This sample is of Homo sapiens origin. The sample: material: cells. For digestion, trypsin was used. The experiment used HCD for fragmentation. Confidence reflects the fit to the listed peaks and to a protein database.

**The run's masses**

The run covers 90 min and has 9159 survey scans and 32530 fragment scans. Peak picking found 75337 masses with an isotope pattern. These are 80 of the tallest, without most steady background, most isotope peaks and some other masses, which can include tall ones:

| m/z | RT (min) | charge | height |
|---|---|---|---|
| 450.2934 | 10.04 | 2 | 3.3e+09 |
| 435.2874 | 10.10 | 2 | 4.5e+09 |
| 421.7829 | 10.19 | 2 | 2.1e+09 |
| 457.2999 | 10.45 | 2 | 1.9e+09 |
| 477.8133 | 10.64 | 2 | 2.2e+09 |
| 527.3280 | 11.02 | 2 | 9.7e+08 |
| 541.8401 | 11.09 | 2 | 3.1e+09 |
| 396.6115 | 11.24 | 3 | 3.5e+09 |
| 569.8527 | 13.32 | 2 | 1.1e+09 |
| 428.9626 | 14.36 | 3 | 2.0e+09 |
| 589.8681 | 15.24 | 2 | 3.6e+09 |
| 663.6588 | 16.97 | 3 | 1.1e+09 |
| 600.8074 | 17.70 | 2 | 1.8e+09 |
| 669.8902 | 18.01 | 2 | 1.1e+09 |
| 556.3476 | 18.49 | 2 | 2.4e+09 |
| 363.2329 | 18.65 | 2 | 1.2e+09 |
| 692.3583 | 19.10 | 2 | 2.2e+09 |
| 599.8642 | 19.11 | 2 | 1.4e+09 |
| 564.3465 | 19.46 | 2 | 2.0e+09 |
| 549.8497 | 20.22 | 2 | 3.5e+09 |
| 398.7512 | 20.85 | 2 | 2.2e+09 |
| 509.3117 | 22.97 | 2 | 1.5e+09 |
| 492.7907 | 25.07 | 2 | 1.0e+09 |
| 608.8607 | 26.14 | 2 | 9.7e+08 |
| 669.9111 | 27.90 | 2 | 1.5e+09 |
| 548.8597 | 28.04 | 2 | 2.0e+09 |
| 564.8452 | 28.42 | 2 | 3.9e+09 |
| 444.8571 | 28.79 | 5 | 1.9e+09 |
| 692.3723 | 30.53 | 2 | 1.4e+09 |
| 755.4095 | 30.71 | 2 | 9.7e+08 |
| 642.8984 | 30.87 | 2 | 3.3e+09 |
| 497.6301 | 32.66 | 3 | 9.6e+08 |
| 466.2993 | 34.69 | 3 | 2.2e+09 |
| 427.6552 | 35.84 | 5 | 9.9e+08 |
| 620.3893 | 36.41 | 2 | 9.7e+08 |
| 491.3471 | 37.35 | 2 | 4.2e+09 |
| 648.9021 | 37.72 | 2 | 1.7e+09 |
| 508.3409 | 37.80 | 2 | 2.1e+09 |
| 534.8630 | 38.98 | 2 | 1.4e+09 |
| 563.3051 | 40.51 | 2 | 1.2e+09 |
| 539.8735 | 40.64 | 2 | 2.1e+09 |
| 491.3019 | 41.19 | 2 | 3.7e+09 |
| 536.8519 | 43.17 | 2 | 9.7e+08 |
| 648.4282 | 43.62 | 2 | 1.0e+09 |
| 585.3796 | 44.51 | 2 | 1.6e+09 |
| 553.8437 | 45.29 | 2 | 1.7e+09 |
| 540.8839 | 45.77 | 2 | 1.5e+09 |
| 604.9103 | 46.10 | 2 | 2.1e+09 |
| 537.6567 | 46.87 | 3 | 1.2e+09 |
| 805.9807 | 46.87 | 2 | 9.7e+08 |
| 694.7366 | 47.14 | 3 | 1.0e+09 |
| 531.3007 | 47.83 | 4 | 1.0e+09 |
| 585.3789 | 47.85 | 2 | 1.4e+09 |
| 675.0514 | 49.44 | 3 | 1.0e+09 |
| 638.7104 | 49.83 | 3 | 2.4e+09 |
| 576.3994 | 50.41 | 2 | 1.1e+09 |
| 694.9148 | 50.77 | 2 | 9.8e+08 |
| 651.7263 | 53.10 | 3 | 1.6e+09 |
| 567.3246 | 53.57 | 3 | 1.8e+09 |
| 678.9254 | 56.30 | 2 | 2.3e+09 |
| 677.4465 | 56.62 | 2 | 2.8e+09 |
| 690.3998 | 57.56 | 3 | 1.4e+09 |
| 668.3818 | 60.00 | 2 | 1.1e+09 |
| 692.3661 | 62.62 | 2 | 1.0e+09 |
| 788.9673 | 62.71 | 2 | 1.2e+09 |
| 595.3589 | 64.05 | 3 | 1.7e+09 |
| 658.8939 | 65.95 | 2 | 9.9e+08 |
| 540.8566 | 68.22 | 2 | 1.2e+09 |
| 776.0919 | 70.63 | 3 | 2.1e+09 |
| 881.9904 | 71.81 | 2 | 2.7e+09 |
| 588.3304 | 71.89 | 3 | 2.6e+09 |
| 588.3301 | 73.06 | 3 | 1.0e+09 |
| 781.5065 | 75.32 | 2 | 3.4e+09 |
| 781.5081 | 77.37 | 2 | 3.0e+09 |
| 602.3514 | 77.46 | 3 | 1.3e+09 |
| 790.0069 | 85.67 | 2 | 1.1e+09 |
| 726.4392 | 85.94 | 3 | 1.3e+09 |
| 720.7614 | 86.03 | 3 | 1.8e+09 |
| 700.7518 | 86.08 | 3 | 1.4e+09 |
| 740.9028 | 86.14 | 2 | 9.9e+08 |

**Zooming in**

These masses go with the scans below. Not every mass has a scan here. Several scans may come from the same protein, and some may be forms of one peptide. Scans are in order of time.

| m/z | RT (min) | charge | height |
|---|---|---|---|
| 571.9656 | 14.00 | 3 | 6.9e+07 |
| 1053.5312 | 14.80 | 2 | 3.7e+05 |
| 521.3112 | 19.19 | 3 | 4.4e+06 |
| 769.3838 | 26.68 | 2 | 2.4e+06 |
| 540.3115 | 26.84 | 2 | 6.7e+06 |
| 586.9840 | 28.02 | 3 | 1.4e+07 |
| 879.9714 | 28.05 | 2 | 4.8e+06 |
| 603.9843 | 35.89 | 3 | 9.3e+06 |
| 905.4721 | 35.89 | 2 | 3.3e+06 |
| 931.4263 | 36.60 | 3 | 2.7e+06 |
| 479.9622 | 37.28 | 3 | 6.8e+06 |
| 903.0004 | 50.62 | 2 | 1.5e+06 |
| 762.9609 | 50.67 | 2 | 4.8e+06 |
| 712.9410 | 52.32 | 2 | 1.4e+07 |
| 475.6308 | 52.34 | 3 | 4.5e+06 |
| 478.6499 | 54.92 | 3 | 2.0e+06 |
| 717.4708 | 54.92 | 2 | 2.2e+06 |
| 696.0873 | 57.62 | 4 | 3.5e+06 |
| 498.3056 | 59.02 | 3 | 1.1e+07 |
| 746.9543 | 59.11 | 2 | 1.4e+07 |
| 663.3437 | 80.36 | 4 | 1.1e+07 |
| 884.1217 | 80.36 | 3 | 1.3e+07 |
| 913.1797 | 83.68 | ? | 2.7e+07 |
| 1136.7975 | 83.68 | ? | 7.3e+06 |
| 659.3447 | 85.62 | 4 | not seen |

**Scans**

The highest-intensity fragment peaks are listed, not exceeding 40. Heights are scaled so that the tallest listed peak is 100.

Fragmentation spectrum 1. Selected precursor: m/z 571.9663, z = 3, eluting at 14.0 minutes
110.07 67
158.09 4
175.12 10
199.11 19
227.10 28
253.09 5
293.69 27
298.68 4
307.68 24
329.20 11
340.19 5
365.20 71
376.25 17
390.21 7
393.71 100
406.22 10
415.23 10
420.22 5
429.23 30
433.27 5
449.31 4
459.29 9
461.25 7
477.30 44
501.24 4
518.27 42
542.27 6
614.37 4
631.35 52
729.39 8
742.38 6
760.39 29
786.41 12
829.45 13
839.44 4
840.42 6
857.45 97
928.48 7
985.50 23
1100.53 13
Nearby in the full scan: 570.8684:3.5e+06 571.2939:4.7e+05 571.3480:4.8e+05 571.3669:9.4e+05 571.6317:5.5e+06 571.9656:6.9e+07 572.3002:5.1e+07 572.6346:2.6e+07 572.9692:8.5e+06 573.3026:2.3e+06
Suggested sequence: (+304.21)-ATHDGAPELGAGGTR - 0.99
Source protein: Haloacid dehalogenase-like hydrolase domain-containing 5 (HDHD5, Q9BXW7)
Peak labels: b5++ 393.71, b6 857.45, b4++ 365.20, imm H 110.07, y7 631.35, b2 477.30, y6 518.27, b6++ 429.23, y8 760.39, internal PE 227.10, b3++ 307.68, y11 985.50, internal PE-CO 199.11, b1 376.25, a6 829.45, y12 1100.53, b5 786.41, y1 175.12, b2-H2O 459.29, b4 729.39, y4 390.21, y5 461.25, y10 928.48, y8-H2O 742.38, b8++ 542.27, y9-NH3 840.42, internal PEL 340.19, internal HD 253.09, b6-H2O++ 420.22, y6-NH3 501.24, b6-H2O 839.44, b3-H2O++ 298.68, a2 449.31, y1-NH3 158.09

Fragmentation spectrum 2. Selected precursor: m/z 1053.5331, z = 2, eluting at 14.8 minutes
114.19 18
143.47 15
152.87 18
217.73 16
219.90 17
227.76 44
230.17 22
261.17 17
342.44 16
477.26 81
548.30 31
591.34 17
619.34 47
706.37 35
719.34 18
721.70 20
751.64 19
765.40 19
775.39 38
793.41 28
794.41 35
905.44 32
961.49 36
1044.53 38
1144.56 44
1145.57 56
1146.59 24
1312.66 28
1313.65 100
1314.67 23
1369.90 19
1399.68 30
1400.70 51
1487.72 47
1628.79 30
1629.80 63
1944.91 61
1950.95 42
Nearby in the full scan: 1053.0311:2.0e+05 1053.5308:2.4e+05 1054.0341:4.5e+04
Suggested sequence: (+304.21)-GDAASSPAPAASVGSSQGGAR selected as M+1 - 0.90
Source protein: Chromosome transmission fidelity protein 18 homolog (CHTF18, Q8WVB6)
Peak labels: y15 13C 1313.65, b2 477.26, y19 13C 1629.80, y13 13C 1145.57, b4 619.34, y13 1144.56, b6-H2O 775.39, parent-NH3++ 1044.53, b8 961.49, b6 13C 794.41, b5 706.37, y10 905.44, b3 548.30, y19 1628.79, y16 1399.68, y15 1312.66, b6 793.41, a6 765.40, y8 719.34, a4 591.34

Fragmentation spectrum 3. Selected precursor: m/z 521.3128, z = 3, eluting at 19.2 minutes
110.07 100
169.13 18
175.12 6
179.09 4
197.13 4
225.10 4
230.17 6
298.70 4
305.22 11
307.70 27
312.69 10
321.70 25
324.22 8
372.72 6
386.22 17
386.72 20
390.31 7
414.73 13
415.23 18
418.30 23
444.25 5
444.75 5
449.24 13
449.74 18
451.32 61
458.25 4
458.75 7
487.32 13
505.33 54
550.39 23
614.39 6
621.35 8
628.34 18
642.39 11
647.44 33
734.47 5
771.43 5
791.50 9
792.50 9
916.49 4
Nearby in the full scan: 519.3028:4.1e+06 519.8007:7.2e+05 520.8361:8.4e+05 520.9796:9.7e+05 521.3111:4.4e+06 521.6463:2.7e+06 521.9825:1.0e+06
Suggested sequence: (+304.21)-ISHEGSPVK(+304.21) - 0.99
Source protein: DISP complex protein LRCH3 (LRCH3, Q96II8)
Peak labels: imm H 110.07, y1 451.32, b2 505.33, y3 647.44, b3++ 321.70, b1 418.30, y2 550.39, internal PV-CO 169.13, b4++ 386.22, b5++ 414.73, b6-H2O++ 449.24, b2-H2O 487.32, b3 642.39, intact tag 305.22, b3-H2O++ 312.69, y5 13C 792.50, y5 791.50, y3++ 324.22, a1 390.31, a3 614.39, y4 734.47, b4 771.43, internal PV 197.13, b6++ 458.25, internal SH 225.10

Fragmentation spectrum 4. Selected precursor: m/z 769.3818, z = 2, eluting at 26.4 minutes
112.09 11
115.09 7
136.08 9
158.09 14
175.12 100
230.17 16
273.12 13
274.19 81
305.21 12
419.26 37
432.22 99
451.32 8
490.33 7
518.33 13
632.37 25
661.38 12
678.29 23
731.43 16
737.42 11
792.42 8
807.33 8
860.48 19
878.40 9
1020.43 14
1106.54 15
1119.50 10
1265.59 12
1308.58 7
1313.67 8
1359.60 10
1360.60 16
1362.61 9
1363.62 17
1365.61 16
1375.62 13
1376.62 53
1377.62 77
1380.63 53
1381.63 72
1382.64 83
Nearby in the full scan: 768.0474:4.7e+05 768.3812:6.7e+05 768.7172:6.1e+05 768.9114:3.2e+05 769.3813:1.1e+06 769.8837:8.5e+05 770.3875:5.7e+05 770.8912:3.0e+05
Suggested sequence: (+304.21)-NVNVEMDAADR - 0.99
Source protein: GATOR2 complex protein WDR59 (WDR59, Q6PJI9)
Peak labels: y1 175.12, y4 432.22, b1 419.26, b3 632.37, y6 678.29, b5 860.48, b4 731.43, b7 1106.54, y9 1020.43, y1-NH3 158.09, y2-NH3 273.12, b2 518.33, intact tag 305.21, imm R-NH3 112.09, y10 1119.50, y7 807.33, a2 490.33
Apparently also in the isolation window: (+304.21)-NIEMTQEDVR/2 at m/z 769.89, with y2 274.19, b3 661.38, b4 792.42, y7 878.40, b8 1265.59

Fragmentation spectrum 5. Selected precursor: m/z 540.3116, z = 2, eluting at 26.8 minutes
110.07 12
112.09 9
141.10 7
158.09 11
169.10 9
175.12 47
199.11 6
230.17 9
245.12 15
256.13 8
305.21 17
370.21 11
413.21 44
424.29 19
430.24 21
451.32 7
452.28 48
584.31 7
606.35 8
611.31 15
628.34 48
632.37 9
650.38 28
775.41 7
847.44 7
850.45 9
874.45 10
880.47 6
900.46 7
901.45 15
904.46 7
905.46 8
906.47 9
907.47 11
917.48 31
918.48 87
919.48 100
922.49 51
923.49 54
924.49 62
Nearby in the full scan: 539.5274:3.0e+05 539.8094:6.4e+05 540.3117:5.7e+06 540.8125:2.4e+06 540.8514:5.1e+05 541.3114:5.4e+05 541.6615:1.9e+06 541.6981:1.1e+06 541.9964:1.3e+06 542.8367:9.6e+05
Suggested sequence: (+304.21)-FPTPASR - 0.80
Source protein: Transcription initiation factor TFIID subunit 2 (TAF2, Q6P1X5), if the peptide is right
Peak labels: y6 628.34, b1 452.28, y1 175.12, y4-NH3 413.21, b3 650.38, y4 430.24, a1 424.29, intact tag 305.21, y6-NH3 611.31, y2-NH3 245.12, y1-NH3 158.09, b3-H2O 632.37, imm R-NH3 112.09, internal PAS 256.13

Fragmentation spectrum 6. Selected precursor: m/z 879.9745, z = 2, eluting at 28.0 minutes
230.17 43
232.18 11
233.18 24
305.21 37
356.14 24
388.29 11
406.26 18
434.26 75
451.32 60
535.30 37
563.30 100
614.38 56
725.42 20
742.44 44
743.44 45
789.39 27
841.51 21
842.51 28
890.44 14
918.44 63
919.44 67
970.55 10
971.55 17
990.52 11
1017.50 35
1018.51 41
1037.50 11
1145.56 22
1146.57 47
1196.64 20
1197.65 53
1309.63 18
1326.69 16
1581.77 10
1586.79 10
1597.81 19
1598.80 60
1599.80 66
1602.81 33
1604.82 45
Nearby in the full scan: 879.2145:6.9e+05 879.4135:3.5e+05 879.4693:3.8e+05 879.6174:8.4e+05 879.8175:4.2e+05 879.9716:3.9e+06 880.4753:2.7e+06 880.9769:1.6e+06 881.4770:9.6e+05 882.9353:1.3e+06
Suggested sequence: (+304.21)-EEPEEVQYK(+304.21) - 0.99
Source protein: Focadhesin (FOCAD, Q5VW36)
Peak labels: b2 563.30, b1 434.26, b5 13C 919.44, b5 918.44, y1 451.32, y2 614.38, y3 742.44, b6 13C 1018.51, a2 535.30, intact tag 305.21, b6 1017.50, b4 789.39, internal EPE 356.14, b7 1145.56, y4 841.51, y7 1196.64, y3-NH3 725.42, a1 406.26, a5 890.44, y5 970.55

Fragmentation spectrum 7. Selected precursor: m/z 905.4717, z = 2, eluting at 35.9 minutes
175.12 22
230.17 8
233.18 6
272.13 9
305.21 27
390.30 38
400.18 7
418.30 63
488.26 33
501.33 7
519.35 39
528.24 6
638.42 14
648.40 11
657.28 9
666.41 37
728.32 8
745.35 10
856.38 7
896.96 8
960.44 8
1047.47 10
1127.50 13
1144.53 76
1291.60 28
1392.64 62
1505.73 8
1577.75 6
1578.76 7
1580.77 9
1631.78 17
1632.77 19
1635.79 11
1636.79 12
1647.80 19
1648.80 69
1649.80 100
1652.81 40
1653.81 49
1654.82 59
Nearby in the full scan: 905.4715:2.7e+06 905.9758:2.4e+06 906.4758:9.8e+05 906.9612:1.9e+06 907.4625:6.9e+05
Suggested sequence: (+304.21)-ITFPSSQQEAQNR - 0.99
Source protein: Chromosome transmission fidelity protein 18 homolog (CHTF18, Q8WVB6)
Peak labels: y10 1144.53, b1 418.30, y12 1392.64, b2 519.35, a1 390.30, b3 666.41, y4 488.26, y11 1291.60, intact tag 305.21, y1 175.12, a3 638.42, y10-NH3 1127.50, b3-H2O 648.40, y9 1047.47, y6 745.35, y2-NH3 272.13, internal PSSQQE 657.28, y6-NH3 728.32, parent-NH3++ 896.96, y8 960.44, b2-H2O 501.33, internal PSSQ 400.18, y7-NH3 856.38, internal PSSQQ 528.24

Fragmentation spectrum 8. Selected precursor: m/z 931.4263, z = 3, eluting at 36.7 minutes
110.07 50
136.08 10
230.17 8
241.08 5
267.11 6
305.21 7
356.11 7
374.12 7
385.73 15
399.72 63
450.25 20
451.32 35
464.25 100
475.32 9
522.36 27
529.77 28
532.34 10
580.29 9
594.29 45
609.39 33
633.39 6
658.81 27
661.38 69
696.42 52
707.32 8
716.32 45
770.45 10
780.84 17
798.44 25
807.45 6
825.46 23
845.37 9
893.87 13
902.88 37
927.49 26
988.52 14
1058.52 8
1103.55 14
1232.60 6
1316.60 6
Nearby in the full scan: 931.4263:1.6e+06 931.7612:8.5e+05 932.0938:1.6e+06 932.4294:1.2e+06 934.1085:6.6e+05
Suggested sequence: (+304.21)-GLGEHEMEEDEEDYESSAK(+304.21) - 0.99
Source protein: Leucyl-cystinyl aminopeptidase (LNPEP, Q9UIQ6)
Peak labels: b6++ 464.25, b4 661.38, b5++ 399.72, y4 696.42, imm H 110.07, b8++ 594.29, b10++ 716.32, b13++ 902.88, y1 451.32, y3 609.39, b7++ 529.77, b9++ 658.81, y2 522.36, b6 927.49, b5 798.44, y5 825.46, b11++ 780.84, y6 988.52, y7 1103.55, b13-H2O++ 893.87, imm Y 136.08, a5 770.45, b3 532.34, b2 475.32, b12++ 845.37, b10-H2O++ 707.32, b7 1058.52, intact tag 305.21, internal EED 374.12, internal EED-H2O 356.11, y5-H2O 807.45, y8 1232.60, internal EH 267.11, b9 1316.60, a4 633.39

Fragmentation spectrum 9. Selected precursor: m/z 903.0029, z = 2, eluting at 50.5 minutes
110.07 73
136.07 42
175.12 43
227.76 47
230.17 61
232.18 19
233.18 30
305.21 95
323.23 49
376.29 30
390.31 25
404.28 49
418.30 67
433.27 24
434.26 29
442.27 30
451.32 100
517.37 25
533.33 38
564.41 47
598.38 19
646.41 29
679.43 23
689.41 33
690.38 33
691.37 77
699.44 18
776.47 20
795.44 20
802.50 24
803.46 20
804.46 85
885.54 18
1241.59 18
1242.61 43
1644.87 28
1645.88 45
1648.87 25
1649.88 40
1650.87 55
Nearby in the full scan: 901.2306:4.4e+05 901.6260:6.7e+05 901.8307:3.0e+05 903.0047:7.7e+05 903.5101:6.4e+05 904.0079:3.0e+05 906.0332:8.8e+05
Suggested sequence: (+304.21)-IDNFSSGTDIK(+304.21) - 0.99
Source protein: Serine/threonine-protein phosphatase 2A regulatory subunit B'' subunit alpha (PPP2R3A, Q06190)
Peak labels: y1 451.32, intact tag 305.21, b1 418.30, y2 564.41, b2 533.33, a1 390.31, y3 679.43, b9 1241.59

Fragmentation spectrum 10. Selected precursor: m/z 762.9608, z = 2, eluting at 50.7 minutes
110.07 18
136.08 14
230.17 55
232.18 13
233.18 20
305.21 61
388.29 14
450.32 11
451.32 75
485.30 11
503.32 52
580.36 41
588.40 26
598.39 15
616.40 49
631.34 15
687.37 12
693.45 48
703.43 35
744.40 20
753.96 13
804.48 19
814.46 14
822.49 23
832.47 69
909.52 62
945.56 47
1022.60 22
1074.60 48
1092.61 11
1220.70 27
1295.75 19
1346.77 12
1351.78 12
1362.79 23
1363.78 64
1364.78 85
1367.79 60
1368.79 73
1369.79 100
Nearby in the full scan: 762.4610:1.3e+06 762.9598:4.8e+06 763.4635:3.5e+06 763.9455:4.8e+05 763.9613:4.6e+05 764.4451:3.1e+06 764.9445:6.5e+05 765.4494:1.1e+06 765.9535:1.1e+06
Suggested sequence: (+304.21)-PTLSELEK(+304.21) - 0.99
Source protein: Transcription elongation factor SPT5 (SUPT5H, O00267)
Peak labels: y1 451.32, b5 832.47, y5 909.52, intact tag 305.21, b2 503.32, b3 616.40, b7 1074.60, y3 693.45, b6 945.56, y2 580.36, b4 703.43, a3 588.40, y4 822.49, y6 1022.60, y4-H2O 804.48, b3-H2O 598.39, b5-H2O 814.46, parent-H2O++ 753.96, b2-H2O 485.30

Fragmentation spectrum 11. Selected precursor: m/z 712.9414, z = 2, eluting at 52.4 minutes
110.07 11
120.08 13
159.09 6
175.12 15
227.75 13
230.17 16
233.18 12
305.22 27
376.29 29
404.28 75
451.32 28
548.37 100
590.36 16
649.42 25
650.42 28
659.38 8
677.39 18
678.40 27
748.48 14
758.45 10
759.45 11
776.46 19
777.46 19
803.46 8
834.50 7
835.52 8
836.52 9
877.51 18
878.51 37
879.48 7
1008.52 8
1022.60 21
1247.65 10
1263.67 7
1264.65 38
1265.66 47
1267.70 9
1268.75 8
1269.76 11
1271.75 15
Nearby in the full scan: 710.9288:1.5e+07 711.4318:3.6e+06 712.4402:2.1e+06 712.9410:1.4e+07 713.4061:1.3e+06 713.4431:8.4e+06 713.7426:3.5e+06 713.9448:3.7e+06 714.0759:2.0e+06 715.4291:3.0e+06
Suggested sequence: (+304.21)-VWSVTPK(+304.21) - 0.99
Source protein: Transcription initiation factor TFIID subunit 5 (TAF5, Q15542)
Peak labels: y2 548.37, b1 404.28, a1 376.29, y1 451.32, intact tag 305.22, y3 649.42, b4 13C 777.46, b4 776.46, b3 677.39, b5 877.51, b2 590.36, y4 748.48, b4-H2O 758.45, b3-H2O 659.38, y5 835.52, imm W 159.09

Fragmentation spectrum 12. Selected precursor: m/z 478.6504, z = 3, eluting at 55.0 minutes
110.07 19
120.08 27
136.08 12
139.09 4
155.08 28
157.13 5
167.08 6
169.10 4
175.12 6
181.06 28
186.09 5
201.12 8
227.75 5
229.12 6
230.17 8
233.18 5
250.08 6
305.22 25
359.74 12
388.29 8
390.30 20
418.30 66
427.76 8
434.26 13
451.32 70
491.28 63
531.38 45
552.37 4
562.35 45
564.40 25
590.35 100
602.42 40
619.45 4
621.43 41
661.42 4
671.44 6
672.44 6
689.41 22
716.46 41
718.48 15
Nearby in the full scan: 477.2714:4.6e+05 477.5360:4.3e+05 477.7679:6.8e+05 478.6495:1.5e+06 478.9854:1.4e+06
Suggested sequence: (+304.21)-LIANPGLK(+304.21) - 0.99
Source protein: VWFA and cache domain-containing protein 1 (CACHD1, Q5VU97)
Peak labels: y1 451.32, b1 418.30, b2 531.38, b4 716.46, y3 621.43, b3 602.42, internal PG 155.08, y2 564.40, intact tag 305.22, a1 390.30, y4 718.48, y4++ 359.74, internal AN 186.09

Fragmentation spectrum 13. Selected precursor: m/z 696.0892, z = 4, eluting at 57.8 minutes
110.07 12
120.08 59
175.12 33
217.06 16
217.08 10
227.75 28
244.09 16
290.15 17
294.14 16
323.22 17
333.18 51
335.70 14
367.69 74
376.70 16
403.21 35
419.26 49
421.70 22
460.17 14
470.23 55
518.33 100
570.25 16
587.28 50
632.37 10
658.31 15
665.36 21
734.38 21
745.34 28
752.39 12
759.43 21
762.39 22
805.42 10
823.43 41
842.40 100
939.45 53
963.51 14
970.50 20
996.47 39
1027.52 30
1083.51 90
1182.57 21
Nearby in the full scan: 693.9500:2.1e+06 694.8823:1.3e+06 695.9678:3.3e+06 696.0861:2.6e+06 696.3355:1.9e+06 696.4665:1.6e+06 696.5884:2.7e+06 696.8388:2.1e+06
Suggested sequence: (+304.21)-NVM(+15.99)SAFGLTDDQVSGPPSAPAEDR - 0.99
Source protein: Protein TFG (TFG, Q92734)
Peak labels: b2 518.33, y8 842.40, y11 1083.51, imm F 120.08, y9++ 470.23, y9 939.45, y5 587.28, b1 419.26, b5 823.43, y10 996.47, y1 175.12, b7 1027.52, y7 745.34, y8++ 421.70, y12 1182.57, b5-CH4SO 759.43, b3 665.36, b4-H2O 734.38, b6 970.50, y2 290.15, y5-NH3 570.25, y5++ 294.14, internal DQ 244.09, y6 658.31, internal TDDQ 460.17, b4 752.39, internal TD 217.08, b5-H2O 805.42

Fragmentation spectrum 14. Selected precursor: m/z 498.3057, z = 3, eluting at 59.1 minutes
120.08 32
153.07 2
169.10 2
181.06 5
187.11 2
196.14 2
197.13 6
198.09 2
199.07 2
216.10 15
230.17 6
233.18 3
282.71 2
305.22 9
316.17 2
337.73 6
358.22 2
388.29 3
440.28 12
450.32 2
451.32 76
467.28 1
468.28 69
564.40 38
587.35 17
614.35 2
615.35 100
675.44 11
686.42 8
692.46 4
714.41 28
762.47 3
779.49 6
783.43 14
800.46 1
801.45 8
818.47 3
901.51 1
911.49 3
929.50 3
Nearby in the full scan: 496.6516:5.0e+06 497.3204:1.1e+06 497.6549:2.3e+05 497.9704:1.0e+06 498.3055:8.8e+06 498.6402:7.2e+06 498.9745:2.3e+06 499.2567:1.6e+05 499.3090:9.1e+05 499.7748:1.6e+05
Suggested sequence: (+304.21)-YFVSQLK(+304.21) - 0.99
Source protein: Large ribosomal subunit protein eL20 (RPL18A, Q02543)
Peak labels: b2 615.35, y1 451.32, b1 468.28, y2 564.40, imm F 120.08, b3 714.41, a2 587.35, internal SQ 216.10, b4-H2O 783.43, a1 440.28, y3-NH3 675.44, intact tag 305.22, a3 686.42, b4 801.45, y4 779.49, y3 692.46, b5 929.50, y4-NH3 762.47, b5-H2O 911.49, internal SQ-H2O 198.09, internal VS-H2O 169.10, y2++ 282.71, internal VS 187.11, a5 901.51

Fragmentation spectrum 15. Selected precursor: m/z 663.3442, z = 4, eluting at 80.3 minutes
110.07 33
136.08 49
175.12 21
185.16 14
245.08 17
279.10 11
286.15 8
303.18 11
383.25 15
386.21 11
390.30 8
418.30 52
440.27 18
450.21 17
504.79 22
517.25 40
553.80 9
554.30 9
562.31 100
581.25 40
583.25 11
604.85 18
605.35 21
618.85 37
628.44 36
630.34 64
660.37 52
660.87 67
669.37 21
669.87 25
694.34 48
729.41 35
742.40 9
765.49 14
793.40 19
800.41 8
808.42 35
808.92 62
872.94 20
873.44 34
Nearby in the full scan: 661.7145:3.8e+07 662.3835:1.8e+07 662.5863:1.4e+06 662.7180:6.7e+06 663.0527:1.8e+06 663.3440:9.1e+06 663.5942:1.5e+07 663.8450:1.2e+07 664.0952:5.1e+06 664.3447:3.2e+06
Suggested sequence: (+304.21)-IPIHNEDITYDELVLMM(+15.99)QR - 0.95
Source protein: Protein TFG (TFG, Q92734)
Peak labels: b7++ 562.31, b9-H2O++ 13C 660.87, y5-CH4SO 630.34, b11++ 13C 808.92, b9-H2O++ 660.37, b1 418.30, imm Y 136.08, y5 694.34, y4-CH4SO 517.25, y4 581.25, b8++ 618.85, b3 628.44, b11++ 808.42, y6-CH4SO 729.41, b12++ 13C 873.44, imm H 110.07, b9++ 13C 669.87, b6++ 504.79, y1 175.12, b9++ 669.37, b12++ 872.94, y6 793.40, b5++ 440.27, internal ED 245.08, y3 450.21, b4++ 383.25, b4 765.49, y3-CH4SO 386.21, internal YD 279.10, y2 303.18, b7-NH3++ 13C 554.30, b7-NH3++ 553.80, b10-NH3++ 742.40, y2-NH3 286.15, a1 390.30

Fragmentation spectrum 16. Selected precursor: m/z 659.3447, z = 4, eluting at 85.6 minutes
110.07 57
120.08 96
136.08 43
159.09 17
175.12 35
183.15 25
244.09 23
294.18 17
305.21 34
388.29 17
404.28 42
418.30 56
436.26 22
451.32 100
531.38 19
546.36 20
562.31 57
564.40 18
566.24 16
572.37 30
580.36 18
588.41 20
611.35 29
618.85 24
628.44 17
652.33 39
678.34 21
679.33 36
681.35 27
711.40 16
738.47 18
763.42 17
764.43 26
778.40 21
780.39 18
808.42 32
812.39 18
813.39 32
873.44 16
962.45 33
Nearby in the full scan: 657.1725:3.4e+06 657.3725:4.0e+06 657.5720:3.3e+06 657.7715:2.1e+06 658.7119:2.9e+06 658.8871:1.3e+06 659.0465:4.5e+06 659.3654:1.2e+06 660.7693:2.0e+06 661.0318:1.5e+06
Relative to scan 15, this peptide measures about 16.00 Da lighter. Shared peaks include that scan's b1, b3, b7++, b8++, b11++ and y1. Shifted by that mass: scan 15's y5 to 678.34.
Suggested sequence: (+304.21)-IPIHNEDITYDELVLMMQR - 0.90
Source protein: Protein TFG (TFG, Q92734)
Peak labels: imm H 110.07, b7++ 562.31, b1 418.30, imm Y 136.08, y1 175.12, intact tag 305.21, b11++ 808.42, b8++ 618.85, y5 678.34, b3 628.44

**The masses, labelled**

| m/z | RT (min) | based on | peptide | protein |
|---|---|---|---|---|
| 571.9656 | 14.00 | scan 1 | (+304.21)-ATHDGAPELGAGGTR | HDHD5 |
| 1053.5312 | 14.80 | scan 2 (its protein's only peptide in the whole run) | (+304.21)-GDAASSPAPAASVGSSQGGAR selected as M+1 | CHTF18 (rests on one peptide) |
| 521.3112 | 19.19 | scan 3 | (+304.21)-ISHEGSPVK(+304.21) | LRCH3 |
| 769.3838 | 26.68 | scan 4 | (+304.21)-NVNVEMDAADR | WDR59 |
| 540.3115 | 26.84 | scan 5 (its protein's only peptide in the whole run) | (+304.21)-FPTPASR (uncertain) | TAF2, if the peptide is right (rests on one peptide) |
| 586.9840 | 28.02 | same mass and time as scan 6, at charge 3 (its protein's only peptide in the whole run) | (+304.21)-EEPEEVQYK(+304.21) | FOCAD (rests on one peptide) |
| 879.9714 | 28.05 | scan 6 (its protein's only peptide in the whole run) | (+304.21)-EEPEEVQYK(+304.21) | FOCAD (rests on one peptide) |
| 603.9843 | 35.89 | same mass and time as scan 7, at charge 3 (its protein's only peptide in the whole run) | (+304.21)-ITFPSSQQEAQNR | CHTF18 (rests on one peptide) |
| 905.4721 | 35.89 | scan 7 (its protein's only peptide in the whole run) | (+304.21)-ITFPSSQQEAQNR | CHTF18 (rests on one peptide) |
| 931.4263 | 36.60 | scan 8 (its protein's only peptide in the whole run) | (+304.21)-GLGEHEMEEDEEDYESSAK(+304.21) | LNPEP (rests on one peptide) |
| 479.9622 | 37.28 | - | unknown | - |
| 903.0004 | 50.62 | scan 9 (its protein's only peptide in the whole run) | (+304.21)-IDNFSSGTDIK(+304.21) | PPP2R3A (rests on one peptide) |
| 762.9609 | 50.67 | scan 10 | (+304.21)-PTLSELEK(+304.21) | SUPT5H |
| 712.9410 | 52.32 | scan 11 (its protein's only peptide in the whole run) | (+304.21)-VWSVTPK(+304.21) | TAF5 (rests on one peptide) |
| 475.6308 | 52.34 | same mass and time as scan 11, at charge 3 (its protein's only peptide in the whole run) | (+304.21)-VWSVTPK(+304.21) | TAF5 (rests on one peptide) |
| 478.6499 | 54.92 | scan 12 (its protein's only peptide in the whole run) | (+304.21)-LIANPGLK(+304.21) | CACHD1 (rests on one peptide) |
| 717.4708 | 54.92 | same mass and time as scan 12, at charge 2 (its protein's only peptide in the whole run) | (+304.21)-LIANPGLK(+304.21) | CACHD1 (rests on one peptide) |
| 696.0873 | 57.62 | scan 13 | (+304.21)-NVM(+15.99)SAFGLTDDQVSGPPSAPAEDR | TFG |
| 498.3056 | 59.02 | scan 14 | (+304.21)-YFVSQLK(+304.21) | RPL18A |
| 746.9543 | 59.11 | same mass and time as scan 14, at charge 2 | (+304.21)-YFVSQLK(+304.21) | RPL18A |
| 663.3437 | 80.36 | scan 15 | (+304.21)-IPIHNEDITYDELVLMM(+15.99)QR | TFG |
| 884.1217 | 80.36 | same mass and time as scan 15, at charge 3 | (+304.21)-IPIHNEDITYDELVLMM(+15.99)QR | TFG |
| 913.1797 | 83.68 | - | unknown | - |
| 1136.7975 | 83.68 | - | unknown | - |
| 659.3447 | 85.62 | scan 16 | (+304.21)-IPIHNEDITYDELVLMMQR | TFG |

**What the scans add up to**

- Scans 2 and 7: 2 peptides of Chromosome transmission fidelity protein 18 homolog (CHTF18, Q8WVB6). These scans cover residues 59-79 and 717-729 of its 975 residues.
- Scans 13, 15 and 16: 2 peptides of Protein TFG (TFG, Q92734). These scans cover residues 24-42 and 180-203 of its 400 residues.